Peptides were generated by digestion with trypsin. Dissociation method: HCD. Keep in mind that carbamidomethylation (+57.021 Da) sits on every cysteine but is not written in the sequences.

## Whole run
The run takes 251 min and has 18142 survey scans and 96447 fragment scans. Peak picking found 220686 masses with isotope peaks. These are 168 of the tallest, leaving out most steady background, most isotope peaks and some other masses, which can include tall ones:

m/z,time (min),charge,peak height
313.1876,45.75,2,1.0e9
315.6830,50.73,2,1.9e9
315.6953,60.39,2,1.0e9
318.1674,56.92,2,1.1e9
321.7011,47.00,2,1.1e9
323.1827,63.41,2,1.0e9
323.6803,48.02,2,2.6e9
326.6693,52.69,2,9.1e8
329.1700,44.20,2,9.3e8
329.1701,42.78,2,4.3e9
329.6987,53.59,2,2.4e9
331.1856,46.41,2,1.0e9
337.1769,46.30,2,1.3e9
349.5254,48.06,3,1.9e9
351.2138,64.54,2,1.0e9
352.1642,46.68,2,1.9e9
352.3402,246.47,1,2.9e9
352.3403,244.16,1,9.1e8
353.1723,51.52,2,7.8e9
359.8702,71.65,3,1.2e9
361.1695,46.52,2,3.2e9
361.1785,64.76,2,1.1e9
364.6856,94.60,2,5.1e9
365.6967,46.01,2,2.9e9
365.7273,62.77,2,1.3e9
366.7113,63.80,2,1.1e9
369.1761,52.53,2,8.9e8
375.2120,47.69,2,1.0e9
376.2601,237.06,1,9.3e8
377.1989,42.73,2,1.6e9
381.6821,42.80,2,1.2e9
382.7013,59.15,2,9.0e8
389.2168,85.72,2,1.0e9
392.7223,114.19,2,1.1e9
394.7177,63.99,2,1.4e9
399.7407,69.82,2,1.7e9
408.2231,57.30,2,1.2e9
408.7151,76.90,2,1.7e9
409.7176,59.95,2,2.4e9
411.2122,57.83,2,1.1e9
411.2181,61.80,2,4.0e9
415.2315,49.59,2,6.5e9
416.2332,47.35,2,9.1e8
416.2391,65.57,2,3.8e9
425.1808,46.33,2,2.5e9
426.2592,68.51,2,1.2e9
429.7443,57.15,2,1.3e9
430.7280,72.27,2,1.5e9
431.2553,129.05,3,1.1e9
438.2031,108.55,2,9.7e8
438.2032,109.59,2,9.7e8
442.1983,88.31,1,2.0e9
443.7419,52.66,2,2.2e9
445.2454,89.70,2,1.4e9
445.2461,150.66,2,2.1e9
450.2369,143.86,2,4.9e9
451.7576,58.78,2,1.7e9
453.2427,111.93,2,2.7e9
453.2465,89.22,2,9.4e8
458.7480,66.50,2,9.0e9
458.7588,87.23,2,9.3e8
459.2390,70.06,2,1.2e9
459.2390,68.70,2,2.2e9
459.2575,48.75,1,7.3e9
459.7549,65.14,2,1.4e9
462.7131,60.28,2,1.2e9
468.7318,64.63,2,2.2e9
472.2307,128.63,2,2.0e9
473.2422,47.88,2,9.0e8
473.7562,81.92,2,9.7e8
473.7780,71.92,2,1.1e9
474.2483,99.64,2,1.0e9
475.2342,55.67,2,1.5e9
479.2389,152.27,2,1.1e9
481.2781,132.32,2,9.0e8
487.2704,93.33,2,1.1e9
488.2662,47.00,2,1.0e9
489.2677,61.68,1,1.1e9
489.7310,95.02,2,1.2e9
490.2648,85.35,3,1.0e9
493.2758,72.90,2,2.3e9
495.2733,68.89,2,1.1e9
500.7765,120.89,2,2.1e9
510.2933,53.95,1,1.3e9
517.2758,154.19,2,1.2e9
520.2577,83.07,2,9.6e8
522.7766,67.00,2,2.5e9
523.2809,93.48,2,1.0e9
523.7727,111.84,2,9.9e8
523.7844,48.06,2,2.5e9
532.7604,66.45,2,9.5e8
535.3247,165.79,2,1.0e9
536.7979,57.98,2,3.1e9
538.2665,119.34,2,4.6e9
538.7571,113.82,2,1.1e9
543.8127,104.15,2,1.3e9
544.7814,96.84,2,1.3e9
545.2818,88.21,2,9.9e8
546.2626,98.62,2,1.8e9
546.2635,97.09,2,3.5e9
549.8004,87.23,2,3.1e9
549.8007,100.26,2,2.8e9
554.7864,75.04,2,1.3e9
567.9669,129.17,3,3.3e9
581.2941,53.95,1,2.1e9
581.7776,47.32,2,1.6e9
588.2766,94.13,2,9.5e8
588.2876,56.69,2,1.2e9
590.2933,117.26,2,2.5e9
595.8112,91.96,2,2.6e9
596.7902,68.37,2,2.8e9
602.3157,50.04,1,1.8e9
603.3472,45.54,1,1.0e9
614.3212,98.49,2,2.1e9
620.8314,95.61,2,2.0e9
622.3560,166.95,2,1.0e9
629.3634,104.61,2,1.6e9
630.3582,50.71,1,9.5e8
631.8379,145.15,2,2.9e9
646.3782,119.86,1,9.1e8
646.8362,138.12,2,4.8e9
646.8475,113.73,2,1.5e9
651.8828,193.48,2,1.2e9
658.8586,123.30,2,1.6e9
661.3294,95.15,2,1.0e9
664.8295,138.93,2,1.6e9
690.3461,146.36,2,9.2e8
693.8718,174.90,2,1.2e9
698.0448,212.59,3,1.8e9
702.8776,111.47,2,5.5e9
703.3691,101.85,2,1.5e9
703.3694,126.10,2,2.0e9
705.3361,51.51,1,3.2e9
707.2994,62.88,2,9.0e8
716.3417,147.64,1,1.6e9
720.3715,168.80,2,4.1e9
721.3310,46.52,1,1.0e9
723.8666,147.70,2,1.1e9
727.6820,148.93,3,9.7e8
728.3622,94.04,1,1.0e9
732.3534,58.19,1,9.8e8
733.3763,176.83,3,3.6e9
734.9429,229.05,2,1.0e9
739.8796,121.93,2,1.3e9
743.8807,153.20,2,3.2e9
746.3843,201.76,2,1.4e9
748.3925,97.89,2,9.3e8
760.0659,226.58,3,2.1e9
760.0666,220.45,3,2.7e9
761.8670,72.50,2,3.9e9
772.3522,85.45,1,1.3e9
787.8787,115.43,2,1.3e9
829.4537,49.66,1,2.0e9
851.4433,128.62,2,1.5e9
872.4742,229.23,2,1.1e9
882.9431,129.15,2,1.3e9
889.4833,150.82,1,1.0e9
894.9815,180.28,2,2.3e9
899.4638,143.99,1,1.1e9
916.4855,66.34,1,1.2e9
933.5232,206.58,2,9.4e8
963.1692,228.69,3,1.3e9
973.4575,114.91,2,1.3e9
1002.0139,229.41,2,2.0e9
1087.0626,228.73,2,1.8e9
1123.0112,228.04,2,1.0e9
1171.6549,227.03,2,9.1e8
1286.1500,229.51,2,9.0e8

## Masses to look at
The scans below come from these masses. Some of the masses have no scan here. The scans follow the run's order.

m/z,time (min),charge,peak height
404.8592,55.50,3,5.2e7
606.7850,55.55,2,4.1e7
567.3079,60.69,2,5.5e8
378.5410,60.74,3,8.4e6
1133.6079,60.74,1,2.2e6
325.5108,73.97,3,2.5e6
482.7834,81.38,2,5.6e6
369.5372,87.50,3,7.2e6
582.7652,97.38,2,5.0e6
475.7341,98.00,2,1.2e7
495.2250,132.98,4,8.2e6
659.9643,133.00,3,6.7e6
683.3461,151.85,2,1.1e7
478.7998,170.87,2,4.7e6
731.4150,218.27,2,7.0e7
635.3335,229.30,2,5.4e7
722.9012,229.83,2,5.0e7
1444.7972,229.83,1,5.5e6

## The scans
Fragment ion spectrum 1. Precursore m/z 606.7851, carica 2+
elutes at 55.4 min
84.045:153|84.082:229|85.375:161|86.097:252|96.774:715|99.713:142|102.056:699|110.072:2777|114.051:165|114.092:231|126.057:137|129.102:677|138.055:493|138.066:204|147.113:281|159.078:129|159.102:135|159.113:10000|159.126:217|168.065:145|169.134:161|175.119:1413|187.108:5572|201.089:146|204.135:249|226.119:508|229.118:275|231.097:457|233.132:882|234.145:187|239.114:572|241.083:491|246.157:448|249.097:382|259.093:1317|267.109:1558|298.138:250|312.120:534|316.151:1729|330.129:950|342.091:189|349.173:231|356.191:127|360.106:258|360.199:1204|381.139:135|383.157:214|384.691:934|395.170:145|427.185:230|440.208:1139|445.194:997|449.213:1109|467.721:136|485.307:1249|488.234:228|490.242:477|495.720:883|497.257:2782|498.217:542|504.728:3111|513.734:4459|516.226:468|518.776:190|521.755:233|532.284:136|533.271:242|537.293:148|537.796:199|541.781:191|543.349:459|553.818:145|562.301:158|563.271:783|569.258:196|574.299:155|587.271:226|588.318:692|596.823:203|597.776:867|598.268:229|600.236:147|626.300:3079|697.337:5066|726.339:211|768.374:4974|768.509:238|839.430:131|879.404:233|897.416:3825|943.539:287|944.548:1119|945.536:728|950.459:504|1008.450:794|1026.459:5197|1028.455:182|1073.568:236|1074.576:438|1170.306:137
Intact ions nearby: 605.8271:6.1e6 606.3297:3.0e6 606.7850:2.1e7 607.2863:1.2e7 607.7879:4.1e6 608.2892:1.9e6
Peaks accounted for: 175.119 y1 +R, 246.157 y2 +A, 360.199 y3 +N, 497.257 y4 +H, 626.300 y5 +E, 697.337 y6 +A, 349.173 y6^2, 768.374 y7 +A, 384.691 y7^2, 897.416 y8 +E, 449.213 y8^2, 1026.459 y9 +E, 513.734 y9^2, 563.271 y10^2 +V, 187.108 b2 +SV, 316.151 b3 +E, 445.194 b4 +E, 516.226 b5 +A, 587.271 b6 +A, 427.185 b8^2 +EH, 879.404 y8-H2O, 440.208 y8-H2O^2, 1008.450 y9-H2O, 504.728 y9-H2O^2, 298.138 b3-H2O, 498.217 b5-H2O, 569.258 b6-H2O, 159.113 a2, 488.234 a5, 597.776 prec-H2O^2, 598.268 prec-NH3^2, 201.089 internal-EA, 229.118 internal-VE, 231.097 internal-EE-CO, 239.114 internal-EH-CO, 241.083 internal-EE-H2O, 249.097 internal-EH-H2O, 259.093 internal-EE, 267.109 internal-EH, 312.120 internal-EEA-H2O, 330.129 internal-EEA, 84.045 immonium E-H2O, 102.056 immonium E, 110.072 immonium H
Candidate sequences:
* SVEEAAEHNAR | very high

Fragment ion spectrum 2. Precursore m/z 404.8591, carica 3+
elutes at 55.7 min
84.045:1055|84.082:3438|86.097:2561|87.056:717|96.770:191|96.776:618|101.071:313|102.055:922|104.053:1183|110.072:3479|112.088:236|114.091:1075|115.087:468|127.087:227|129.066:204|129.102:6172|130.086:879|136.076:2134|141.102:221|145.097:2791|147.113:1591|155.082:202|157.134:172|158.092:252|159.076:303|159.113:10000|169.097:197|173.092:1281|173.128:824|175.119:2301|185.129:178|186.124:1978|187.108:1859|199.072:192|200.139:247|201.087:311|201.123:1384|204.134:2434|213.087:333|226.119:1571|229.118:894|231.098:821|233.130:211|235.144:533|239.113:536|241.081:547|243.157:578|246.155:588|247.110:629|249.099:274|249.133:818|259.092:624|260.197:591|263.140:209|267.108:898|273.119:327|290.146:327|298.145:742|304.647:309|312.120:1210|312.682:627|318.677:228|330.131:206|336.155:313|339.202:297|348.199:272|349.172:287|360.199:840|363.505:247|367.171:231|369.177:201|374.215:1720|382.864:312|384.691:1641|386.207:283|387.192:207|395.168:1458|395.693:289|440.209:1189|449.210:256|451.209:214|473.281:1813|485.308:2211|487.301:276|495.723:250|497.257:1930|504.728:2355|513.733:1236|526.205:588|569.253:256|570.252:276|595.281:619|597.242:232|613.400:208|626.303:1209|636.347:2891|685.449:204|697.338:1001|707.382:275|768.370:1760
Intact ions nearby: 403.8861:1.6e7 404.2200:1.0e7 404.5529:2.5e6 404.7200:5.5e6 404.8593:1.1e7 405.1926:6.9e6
Same neutral mass as scan 1, in a different charge state and at about the same time. Recurring here: that scan's y4, y5, y6, y6^2, y7, y7^2, y8^2 and y9^2.
Peaks accounted for: 175.119 y1 +R, 246.155 y2 +A, 360.199 y3 +N, 497.257 y4 +H, 249.133 y4^2, 626.303 y5 +E, 697.338 y6 +A, 349.172 y6^2, 768.370 y7 +A, 384.691 y7^2, 449.210 y8^2 +E, 513.733 y9^2 +E, 187.108 b2 +SV, 158.092 y1-NH3, 304.647 y5-H2O^2, 440.209 y8-H2O^2, 504.728 y9-H2O^2, 169.097 b2-H2O, 569.253 b6-H2O, 159.113 a2, 312.120 internal-EEA-H2O, 330.131 internal-EEA, 84.045 immonium E-H2O, 87.056 immonium N, 102.055 immonium E, 110.072 immonium H, 112.088 immonium R-NH3
Candidate sequences:
* SVEEAAEHNAR | very high

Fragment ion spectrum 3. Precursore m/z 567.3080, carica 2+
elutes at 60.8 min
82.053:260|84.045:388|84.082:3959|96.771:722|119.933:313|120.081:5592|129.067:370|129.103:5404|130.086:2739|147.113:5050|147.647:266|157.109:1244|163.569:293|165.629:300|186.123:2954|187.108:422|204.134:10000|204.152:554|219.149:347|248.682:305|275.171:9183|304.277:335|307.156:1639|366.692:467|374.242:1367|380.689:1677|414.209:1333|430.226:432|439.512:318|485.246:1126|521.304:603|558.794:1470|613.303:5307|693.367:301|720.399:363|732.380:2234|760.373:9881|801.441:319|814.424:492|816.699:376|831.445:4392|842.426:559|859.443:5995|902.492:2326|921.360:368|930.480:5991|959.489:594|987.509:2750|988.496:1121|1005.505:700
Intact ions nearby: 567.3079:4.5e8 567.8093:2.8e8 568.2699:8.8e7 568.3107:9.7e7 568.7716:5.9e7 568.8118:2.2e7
Peaks accounted for: 147.113 y1 +K, 204.134 y2 +G, 275.171 y3 +A, 374.242 y4 +V, 521.304 y5 +F, 720.399 y7 +AQ, 414.209 b3 +RQE, 485.246 b4 +A, 613.303 b5 +Q, 307.156 b5^2, 760.373 b6 +F, 380.689 b6^2, 859.443 b7 +V, 430.226 b7^2, 930.480 b8 +A, 987.509 b9 +G, 129.103 y1-H2O, 130.086 y1-NH3, 186.123 y2-H2O, 187.108 y2-NH3, 831.445 y8-H2O, 959.489 y9-H2O, 732.380 a6, 558.794 prec-NH3^2, 129.067 internal-AG, 84.045 immonium E-H2O, 84.082 immonium K-NH3, 120.081 immonium F
Candidate sequences:
* RQEAQFVAGK | very high

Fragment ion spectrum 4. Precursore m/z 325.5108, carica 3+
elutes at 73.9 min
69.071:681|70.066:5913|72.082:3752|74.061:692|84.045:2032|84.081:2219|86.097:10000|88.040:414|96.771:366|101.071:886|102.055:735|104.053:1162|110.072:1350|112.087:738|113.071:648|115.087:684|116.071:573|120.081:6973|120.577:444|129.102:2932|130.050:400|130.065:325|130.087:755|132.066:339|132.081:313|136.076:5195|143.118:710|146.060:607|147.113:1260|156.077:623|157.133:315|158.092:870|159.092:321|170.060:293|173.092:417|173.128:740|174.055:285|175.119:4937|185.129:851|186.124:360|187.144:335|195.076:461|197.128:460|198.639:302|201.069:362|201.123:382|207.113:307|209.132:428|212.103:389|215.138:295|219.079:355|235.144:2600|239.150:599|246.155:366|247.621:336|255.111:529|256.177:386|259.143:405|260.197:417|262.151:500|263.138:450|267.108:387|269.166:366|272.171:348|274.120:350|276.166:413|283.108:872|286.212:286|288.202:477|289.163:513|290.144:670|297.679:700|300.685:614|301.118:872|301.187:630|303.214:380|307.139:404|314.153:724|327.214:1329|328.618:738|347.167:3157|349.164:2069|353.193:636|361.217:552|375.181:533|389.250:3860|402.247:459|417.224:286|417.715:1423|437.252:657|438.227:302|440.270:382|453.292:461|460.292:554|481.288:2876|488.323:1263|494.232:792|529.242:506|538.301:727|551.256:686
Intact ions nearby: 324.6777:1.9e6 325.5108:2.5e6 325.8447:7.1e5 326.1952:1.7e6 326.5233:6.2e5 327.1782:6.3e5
Peaks accounted for: 175.119 y1 +R, 290.144 y2 +D, 347.167 y3 +G, 494.232 y4 +F, 247.621 y4^2, 551.256 y5 +G, 438.227 y8^2 +RAP, 256.177 b2 +VR, 327.214 b3 +A, 481.288 b5 +PG, 158.092 y1-NH3, 239.150 b2-NH3, 120.081 b2-NH3^2, 453.292 a5, 70.066 immonium P, 72.082 immonium V, 88.040 immonium D, 112.087 immonium R-NH3
Candidate sequences:
* VRAPGFGDR | very high

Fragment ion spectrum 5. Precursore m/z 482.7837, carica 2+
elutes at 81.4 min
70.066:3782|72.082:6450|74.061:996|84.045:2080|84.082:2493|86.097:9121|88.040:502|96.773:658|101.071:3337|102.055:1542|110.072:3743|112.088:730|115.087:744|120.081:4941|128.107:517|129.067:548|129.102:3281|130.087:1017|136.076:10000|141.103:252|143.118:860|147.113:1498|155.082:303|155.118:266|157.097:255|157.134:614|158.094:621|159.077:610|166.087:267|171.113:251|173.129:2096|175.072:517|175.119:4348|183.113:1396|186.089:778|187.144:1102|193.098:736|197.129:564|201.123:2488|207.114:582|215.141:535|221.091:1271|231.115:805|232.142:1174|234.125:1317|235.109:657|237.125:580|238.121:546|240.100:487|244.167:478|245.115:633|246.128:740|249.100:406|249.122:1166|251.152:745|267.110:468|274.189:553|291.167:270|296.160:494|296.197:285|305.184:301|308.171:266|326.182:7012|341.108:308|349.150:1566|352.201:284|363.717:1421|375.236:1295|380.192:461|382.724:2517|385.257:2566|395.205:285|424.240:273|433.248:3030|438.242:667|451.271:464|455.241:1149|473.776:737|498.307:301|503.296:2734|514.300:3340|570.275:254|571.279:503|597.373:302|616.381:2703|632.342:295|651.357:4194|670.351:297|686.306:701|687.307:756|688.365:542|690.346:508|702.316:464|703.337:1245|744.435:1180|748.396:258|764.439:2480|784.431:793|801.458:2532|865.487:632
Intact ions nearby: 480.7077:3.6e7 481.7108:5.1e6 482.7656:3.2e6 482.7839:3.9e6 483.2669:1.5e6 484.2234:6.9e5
Peaks accounted for: 175.119 y1 +R, 385.257 y3 +PI, 514.300 y4 +E, 651.357 y5 +H, 326.182 y5^2, 764.439 y6 +L, 382.724 y6^2, 865.487 y7 +T, 433.248 y7^2, 201.123 b2 +VT, 451.271 b4 +LH, 158.094 y1-NH3, 424.240 y7-H2O^2, 183.113 b2-H2O, 296.197 b3-H2O, 173.129 a2, 473.776 prec-H2O^2, 187.144 internal-TL-CO, 197.129 internal-TL-H2O, 215.141 internal-TL, 249.100 internal-HE-H2O, 251.152 internal-LH, 267.110 internal-HE, 380.192 internal-LHE, 70.066 immonium P, 72.082 immonium V, 74.061 immonium T, 84.045 immonium E-H2O, 86.097 immonium L/I, 102.055 immonium E, 110.072 immonium H, 112.088 immonium R-NH3
Candidate sequences:
* VTLHEPIR | very high

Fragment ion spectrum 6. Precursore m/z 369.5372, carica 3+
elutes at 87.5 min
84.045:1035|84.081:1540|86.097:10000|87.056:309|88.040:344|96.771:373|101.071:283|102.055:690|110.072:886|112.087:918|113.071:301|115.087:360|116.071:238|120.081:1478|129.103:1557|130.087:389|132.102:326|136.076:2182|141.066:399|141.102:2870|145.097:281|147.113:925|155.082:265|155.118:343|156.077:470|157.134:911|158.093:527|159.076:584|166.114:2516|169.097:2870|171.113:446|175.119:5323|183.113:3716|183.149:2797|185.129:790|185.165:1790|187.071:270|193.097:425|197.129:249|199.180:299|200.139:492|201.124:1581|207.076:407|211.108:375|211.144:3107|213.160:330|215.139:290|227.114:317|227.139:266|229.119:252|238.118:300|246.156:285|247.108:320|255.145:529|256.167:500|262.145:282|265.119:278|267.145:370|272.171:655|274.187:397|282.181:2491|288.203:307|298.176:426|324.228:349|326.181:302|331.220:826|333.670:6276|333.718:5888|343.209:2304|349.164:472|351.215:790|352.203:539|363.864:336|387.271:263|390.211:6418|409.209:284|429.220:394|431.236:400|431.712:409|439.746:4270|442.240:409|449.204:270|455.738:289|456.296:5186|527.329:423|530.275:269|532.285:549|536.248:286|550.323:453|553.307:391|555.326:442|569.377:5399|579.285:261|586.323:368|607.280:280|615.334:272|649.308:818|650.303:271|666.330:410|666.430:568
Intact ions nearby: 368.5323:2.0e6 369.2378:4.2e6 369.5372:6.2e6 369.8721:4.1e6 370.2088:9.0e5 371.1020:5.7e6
Peaks accounted for: 175.119 y1 +R, 331.220 y2 +R, 166.114 y2^2, 666.330 y5 +GYD, 333.670 y5^2, 390.211 y6^2 +I, 439.746 y7^2 +V, 229.119 b2 +EV, 158.093 y1-NH3, 429.220 y3-NH3, 649.308 y5-NH3, 431.236 y7-NH3^2, 211.108 b2-H2O, 102.055 a1, 201.124 a2, 363.864 prec-NH3^3, 449.204 internal-IGYD, 84.045 immonium E-H2O, 86.097 immonium L/I, 88.040 immonium D, 112.087 immonium R-NH3, 136.076 immonium Y
Candidate sequences:
* EVVIGYDRR | moderate

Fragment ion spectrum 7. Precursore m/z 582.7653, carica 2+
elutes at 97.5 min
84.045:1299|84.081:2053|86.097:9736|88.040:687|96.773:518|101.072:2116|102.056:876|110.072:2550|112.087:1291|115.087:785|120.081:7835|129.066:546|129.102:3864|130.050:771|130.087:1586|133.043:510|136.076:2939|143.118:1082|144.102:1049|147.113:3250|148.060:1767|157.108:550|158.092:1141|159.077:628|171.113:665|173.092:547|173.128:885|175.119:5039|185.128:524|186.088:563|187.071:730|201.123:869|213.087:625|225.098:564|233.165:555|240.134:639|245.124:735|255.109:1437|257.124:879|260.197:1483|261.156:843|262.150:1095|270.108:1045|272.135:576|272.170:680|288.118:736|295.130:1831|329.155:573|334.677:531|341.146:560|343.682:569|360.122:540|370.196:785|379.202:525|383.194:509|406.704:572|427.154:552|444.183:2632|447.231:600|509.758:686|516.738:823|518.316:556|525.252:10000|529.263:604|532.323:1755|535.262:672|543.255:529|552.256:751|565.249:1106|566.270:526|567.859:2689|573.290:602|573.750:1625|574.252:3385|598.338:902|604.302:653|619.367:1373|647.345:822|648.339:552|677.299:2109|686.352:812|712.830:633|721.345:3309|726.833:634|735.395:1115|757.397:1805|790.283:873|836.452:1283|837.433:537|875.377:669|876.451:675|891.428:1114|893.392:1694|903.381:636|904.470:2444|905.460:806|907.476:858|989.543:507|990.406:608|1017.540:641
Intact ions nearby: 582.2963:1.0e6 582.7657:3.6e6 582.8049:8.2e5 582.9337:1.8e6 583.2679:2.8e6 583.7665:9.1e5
Peaks accounted for: 175.119 y1 +R, 262.150 y2 +S, 535.262 y4 +CI, 721.345 y5 +W, 893.392 y7 +GD, 525.252 y8^2 +R, 272.135 b2 +DR, 329.155 b3 +G, 444.183 b4 +D, 790.283 b6 +WC, 903.381 b7 +I, 990.406 b8 +S, 157.108 y1-H2O, 158.092 y1-NH3, 245.124 y2-NH3, 875.377 y7-H2O, 516.738 y8-NH3^2, 255.109 b2-NH3, 427.154 b4-NH3, 88.040 a1, 573.750 prec-H2O^2, 574.252 prec-NH3^2, 86.097 immonium L/I, 112.087 immonium R-NH3, 133.043 immonium C(cam)
Candidate sequences:
* DRGDWCISR | very high

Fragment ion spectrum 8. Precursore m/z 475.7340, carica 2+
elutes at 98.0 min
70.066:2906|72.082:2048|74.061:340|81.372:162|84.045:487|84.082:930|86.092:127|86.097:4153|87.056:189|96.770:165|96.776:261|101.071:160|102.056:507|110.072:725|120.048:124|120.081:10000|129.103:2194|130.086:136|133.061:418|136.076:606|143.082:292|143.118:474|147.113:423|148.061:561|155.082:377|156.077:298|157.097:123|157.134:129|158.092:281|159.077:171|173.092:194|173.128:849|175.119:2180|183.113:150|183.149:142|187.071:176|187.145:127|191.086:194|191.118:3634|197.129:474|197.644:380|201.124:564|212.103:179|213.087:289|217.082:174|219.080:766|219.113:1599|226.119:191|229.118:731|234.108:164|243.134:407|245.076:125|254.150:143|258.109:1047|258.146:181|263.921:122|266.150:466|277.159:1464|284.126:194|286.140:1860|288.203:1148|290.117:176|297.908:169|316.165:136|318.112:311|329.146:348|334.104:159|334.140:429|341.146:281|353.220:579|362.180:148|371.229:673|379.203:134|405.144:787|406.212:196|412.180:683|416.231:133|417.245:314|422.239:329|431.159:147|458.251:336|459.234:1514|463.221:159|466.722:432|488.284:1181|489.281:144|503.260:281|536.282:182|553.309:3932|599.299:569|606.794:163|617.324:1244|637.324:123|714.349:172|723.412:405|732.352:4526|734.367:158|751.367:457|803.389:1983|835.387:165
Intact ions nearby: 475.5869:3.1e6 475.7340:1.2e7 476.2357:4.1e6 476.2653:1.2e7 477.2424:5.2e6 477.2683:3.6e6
Peaks accounted for: 175.119 y1 +R, 288.203 y2 +L, 417.245 y3 +E, 488.284 y4 +A, 617.324 y5 +E, 732.352 y6 +D, 803.389 y7 +A, 219.113 b2 +FA, 334.140 b3 +D, 158.092 y1-NH3, 191.118 a2, 466.722 prec-H2O^2, 159.077 internal-AD-CO, 187.071 internal-AD, 217.082 internal-DE-CO, 243.134 internal-EL, 245.076 internal-DE, 84.045 immonium E-H2O, 86.097 immonium L/I, 102.056 immonium E, 120.081 immonium F
Candidate sequences:
* FADEAELR | very high

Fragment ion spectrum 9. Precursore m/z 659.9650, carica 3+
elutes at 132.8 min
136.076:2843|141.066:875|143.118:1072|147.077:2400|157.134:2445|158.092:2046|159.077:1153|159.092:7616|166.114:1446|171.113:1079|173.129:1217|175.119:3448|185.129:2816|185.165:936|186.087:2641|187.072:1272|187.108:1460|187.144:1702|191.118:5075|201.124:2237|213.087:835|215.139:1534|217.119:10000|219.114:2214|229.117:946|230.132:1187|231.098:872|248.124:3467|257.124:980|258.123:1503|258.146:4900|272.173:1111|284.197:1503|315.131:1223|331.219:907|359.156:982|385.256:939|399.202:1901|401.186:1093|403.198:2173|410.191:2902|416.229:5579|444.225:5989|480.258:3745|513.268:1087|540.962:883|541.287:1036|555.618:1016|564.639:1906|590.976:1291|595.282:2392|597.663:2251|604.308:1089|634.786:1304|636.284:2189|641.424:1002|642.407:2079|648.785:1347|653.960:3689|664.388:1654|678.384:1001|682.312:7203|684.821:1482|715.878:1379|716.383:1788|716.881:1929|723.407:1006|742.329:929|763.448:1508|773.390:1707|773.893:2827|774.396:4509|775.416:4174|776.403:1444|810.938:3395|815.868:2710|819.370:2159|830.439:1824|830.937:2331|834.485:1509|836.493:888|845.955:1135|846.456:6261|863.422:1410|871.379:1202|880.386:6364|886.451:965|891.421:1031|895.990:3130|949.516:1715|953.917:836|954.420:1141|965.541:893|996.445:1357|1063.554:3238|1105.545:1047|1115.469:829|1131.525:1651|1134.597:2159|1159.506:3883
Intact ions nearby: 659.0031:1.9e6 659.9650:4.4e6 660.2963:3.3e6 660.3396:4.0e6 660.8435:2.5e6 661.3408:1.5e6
Peaks accounted for: 175.119 y1 +R, 480.258 y4 +GTF, 595.282 y5 +D, 682.312 y6 +S, 819.370 y7 +H, 410.191 y7^2, 684.821 y11^2, 742.329 y12^2 +D, 815.868 y13^2 +F, 880.386 y14^2 +E, 953.917 y15^2 +F, 636.284 y15^3, 219.114 b2 +AF, 996.445 b8, 1159.506 b9 +Y, 648.785 b10^2 +H, 158.092 y1-NH3, 401.186 y7-H2O^2, 871.379 y14-H2O^2, 191.118 a2, 653.960 prec-H2O^3, 136.076 immonium Y, 954.420 y15^2+i
Candidate sequences:
* AFEFDRETYHSDGTFR | very high

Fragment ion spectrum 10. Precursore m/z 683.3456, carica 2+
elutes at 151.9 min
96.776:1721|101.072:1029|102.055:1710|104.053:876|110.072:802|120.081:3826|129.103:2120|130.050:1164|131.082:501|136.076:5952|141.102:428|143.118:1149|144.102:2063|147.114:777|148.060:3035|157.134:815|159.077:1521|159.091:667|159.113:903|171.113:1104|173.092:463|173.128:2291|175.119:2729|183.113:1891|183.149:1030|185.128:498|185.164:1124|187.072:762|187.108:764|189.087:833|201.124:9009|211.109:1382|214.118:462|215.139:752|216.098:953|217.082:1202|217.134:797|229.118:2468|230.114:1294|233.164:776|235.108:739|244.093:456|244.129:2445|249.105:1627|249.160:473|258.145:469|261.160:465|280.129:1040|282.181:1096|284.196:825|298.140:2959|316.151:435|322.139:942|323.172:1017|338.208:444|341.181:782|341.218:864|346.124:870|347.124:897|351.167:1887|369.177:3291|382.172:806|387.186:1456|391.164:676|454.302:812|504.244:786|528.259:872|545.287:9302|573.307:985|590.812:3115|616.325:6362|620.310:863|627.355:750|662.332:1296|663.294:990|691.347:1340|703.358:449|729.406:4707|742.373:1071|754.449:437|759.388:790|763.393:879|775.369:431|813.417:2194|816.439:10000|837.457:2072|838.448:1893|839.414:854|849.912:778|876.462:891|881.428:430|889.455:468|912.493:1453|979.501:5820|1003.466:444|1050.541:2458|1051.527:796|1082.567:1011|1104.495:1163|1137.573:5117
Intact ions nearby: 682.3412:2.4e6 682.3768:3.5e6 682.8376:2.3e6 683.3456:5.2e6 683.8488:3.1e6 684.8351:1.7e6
Peaks accounted for: 175.119 y1 +R, 545.287 y4 +PLC, 616.325 y5 +A, 729.406 y6 +L, 816.439 y7 +S, 979.501 y8 +Y, 1050.541 y9 +A, 1137.573 y10 +S, 229.118 b2 +EV, 316.151 b3 +S, 387.186 b4 +A, 528.259 y4-NH3, 211.109 b2-H2O, 298.140 b3-H2O, 369.177 b4-H2O, 102.055 a1, 201.124 a2, 131.082 internal-SA-CO, 157.134 internal-LA-CO, 159.077 internal-SA, 159.113 internal-VS-CO, 185.128 internal-LA, 187.108 internal-VS, 235.108 internal-AY, 258.145 internal-VSA, 282.181 internal-LAP, 322.139 internal-SAY, 136.076 immonium Y
Candidate sequences:
* EVSAYSLAPLCR | very high

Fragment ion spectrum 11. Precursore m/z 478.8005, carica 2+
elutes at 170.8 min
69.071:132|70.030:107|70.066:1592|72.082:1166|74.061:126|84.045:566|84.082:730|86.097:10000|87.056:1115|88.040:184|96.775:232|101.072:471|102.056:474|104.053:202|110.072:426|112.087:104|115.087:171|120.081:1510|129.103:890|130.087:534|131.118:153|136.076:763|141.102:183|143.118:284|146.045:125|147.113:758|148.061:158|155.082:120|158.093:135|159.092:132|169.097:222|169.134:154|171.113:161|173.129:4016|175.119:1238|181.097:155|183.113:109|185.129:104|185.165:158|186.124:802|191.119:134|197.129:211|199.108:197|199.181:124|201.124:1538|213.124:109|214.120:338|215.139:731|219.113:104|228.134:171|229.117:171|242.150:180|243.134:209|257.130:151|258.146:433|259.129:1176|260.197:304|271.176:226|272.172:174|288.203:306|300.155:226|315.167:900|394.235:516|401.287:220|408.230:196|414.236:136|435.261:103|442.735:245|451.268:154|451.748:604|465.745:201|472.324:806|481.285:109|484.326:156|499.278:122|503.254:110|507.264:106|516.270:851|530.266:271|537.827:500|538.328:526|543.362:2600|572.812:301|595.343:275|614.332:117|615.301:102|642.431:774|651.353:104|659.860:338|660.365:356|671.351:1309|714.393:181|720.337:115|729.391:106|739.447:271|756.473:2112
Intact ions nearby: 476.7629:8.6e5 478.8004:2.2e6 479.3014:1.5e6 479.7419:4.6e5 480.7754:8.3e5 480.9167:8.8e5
Peaks accounted for: 175.119 y1 +R, 288.203 y2 +I, 401.287 y3 +L, 472.324 y4 +A, 543.362 y5 +A, 642.431 y6 +V, 756.473 y7 +N, 201.124 b2 +SL, 315.167 b3 +N, 414.236 b4 +V, 158.093 y1-NH3, 271.176 y2-NH3, 739.447 y7-NH3, 183.113 b2-H2O, 173.129 a2, 143.118 internal-VA-CO, 171.113 internal-VA, 185.129 internal-AL, 186.124 internal-NV-CO, 214.120 internal-NV, 228.134 internal-LN, 242.150 internal-VAA, 72.082 immonium V, 86.097 immonium L/I, 87.056 immonium N, 112.087 immonium R-NH3
Candidate sequences:
* SLNVAALIR | very high

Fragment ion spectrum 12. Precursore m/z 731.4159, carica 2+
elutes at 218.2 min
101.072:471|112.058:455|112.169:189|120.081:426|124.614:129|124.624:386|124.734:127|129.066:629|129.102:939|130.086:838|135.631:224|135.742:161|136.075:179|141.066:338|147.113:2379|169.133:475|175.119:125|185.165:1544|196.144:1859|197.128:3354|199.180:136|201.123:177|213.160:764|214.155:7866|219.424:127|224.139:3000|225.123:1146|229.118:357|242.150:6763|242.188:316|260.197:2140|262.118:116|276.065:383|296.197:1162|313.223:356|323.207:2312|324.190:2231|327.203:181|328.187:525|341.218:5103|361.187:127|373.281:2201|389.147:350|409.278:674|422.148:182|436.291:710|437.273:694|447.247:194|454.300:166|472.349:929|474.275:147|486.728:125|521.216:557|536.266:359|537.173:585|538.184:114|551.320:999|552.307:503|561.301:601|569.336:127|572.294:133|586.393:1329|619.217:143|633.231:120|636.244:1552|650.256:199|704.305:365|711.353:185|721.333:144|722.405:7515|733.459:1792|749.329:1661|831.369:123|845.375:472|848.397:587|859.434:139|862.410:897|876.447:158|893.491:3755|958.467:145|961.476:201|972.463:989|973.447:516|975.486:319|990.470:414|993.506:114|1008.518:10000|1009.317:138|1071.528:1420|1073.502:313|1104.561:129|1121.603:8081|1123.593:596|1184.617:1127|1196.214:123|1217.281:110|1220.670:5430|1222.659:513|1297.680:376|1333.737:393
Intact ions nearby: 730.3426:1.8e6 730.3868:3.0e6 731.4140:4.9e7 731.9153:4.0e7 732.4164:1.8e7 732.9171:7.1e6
Peaks accounted for: 147.113 y1 +K, 260.197 y2 +L, 373.281 y3 +L, 472.349 y4 +V, 586.393 y5 +N, 733.459 y6 +F, 893.491 y7 +C, 447.247 y7^2, 1008.518 y8 +D, 1121.603 y9 +I, 561.301 y9^2, 1220.670 y10 +V, 242.150 b2 +QL, 341.218 b3 +V, 454.300 b4 +I, 990.470 b8, 129.102 y1-H2O, 130.086 y1-NH3, 242.188 y2-H2O, 224.139 b2-H2O, 225.123 b2-NH3, 323.207 b3-H2O, 324.190 b3-NH3, 436.291 b4-H2O, 437.273 b4-NH3, 551.320 b5-H2O, 552.307 b5-NH3, 711.353 b6-H2O, 972.463 b8-H2O, 973.447 b8-NH3, 1071.528 b9-H2O, 1184.617 b10-H2O, 101.072 a1, 214.155 a2, 313.223 a3, 722.405 prec-H2O^2, 185.165 internal-LV-CO, 201.123 internal-ID-CO, 213.160 internal-LV, 229.118 internal-ID, 262.118 internal-FN, 276.065 internal-DC, 327.203 internal-NVL, 328.187 internal-VID, 361.187 internal-FNV, 389.147 internal-IDC, 422.148 internal-CFN, 521.216 internal-CFNV, 537.173 internal-DCFN, 120.081 immonium F
Candidate sequences:
* QLVIDCFNVLLK | very high

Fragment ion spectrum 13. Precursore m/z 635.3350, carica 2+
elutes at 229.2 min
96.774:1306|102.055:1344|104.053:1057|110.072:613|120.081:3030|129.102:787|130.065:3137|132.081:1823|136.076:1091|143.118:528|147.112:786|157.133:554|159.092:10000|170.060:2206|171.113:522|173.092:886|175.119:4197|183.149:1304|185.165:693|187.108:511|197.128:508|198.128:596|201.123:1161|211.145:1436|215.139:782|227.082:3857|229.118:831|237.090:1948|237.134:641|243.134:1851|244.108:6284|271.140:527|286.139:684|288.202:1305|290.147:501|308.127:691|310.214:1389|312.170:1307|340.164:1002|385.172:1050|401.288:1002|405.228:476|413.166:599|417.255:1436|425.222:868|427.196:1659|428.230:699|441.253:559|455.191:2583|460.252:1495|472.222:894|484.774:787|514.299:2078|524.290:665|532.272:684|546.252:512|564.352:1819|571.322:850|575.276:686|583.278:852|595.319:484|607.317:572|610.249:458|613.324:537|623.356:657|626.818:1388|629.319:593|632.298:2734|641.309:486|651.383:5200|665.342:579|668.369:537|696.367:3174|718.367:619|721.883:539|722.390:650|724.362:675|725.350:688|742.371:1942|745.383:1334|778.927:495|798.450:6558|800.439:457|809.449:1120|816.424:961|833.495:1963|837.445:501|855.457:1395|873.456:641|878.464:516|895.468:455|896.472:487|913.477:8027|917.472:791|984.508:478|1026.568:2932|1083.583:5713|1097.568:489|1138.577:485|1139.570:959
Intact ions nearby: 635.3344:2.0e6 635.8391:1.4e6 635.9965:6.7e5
Peaks accounted for: 175.119 y1 +R, 288.202 y2 +L, 401.288 y3 +L, 564.352 y4 +Y, 651.383 y5 +S, 798.450 y6 +F, 913.477 y7 +D, 1026.568 y8 +I, 1083.583 y9 +G, 244.108 b2 +WG, 472.222 b4 +ID, 895.468 y7-H2O, 626.818 prec-NH3^2, 143.118 internal-GI-CO, 171.113 internal-GI, 201.123 internal-ID-CO, 229.118 internal-ID, 286.139 internal-GID, 120.081 immonium F, 136.076 immonium Y, 159.092 immonium W, 896.472 y7-H2O+i
Candidate sequences:
* WGIDFSYLLR | very high

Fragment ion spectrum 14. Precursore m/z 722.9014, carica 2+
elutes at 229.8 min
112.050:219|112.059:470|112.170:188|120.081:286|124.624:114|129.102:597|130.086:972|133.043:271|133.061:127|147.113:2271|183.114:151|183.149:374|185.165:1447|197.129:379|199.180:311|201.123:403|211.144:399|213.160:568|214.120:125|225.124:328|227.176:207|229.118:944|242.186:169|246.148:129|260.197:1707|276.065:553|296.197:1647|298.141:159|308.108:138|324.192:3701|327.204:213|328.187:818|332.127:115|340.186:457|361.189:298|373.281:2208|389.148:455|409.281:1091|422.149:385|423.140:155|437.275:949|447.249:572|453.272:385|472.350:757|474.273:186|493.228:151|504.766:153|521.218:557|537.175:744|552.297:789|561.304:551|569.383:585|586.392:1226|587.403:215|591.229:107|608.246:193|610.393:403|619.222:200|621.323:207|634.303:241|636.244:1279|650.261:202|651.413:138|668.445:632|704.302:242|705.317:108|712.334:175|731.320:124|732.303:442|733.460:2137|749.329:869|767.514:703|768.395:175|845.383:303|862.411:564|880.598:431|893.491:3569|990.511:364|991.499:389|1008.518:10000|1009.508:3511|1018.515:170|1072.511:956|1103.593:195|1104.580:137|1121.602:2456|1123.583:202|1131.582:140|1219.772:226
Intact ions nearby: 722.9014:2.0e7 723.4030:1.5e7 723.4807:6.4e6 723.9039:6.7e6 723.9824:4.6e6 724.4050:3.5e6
Relative to scan 12, the neutral mass is about 17.03 Da lighter. Shared peaks include scan 12's y4, y5, y6, y7, y7^2, y8, y9 and y9^2. Shifted by that mass: scan 12's b2 to 225.124, b3 to 324.192, b4 to 437.275.
Peaks accounted for: 147.113 y1 +K, 260.197 y2 +L, 373.281 y3 +L, 472.350 y4 +V, 586.392 y5 +N, 733.460 y6 +F, 893.491 y7 +C, 447.249 y7^2, 1008.518 y8 +D, 504.766 y8^2, 1121.602 y9 +I, 561.304 y9^2, 225.124 b2 +[Gln->pyro-Glu]-QL, 324.192 b3 +V, 437.275 b4 +I, 712.334 b6 +DC, 1072.511 b9 +FNV, 129.102 y1-H2O, 130.086 y1-NH3, 242.186 y2-H2O, 990.511 y8-H2O, 991.499 y8-NH3, 1103.593 y9-H2O, 1104.580 y9-NH3, 197.129 a2, 296.197 a3, 409.281 a4, 185.165 internal-LV-CO, 199.180 internal-LL-CO, 201.123 internal-ID-CO, 213.160 internal-LV, 214.120 internal-NV, 227.176 internal-LL, 229.118 internal-ID, 276.065 internal-DC, 308.108 internal-CF, 327.204 internal-NVL, 328.187 internal-VID, 361.189 internal-FNV, 389.148 internal-IDC, 422.149 internal-CFN, 474.273 internal-FNVL, 521.218 internal-CFNV, 537.175 internal-DCFN, 120.081 immonium F, 133.043 immonium C(cam)
Candidate sequences:
* [Gln->pyro-Glu]-QLVIDCFNVLLK | very high

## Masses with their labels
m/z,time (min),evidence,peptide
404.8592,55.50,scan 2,SVEEAAEHNAR
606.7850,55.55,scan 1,SVEEAAEHNAR
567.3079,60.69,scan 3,RQEAQFVAGK
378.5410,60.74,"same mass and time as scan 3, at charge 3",RQEAQFVAGK
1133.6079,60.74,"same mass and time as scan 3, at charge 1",RQEAQFVAGK
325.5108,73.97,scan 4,VRAPGFGDR
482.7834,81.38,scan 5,VTLHEPIR
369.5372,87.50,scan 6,EVVIGYDRR (uncertain)
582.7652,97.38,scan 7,DRGDWCISR
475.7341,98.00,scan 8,FADEAELR
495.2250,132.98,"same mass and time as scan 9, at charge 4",AFEFDRETYHSDGTFR
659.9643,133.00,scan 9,AFEFDRETYHSDGTFR
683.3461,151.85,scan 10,EVSAYSLAPLCR
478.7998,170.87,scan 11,SLNVAALIR
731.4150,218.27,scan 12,QLVIDCFNVLLK
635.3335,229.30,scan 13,WGIDFSYLLR
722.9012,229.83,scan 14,[Gln->pyro-Glu]-QLVIDCFNVLLK
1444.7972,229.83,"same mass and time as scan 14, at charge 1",[Gln->pyro-Glu]-QLVIDCFNVLLK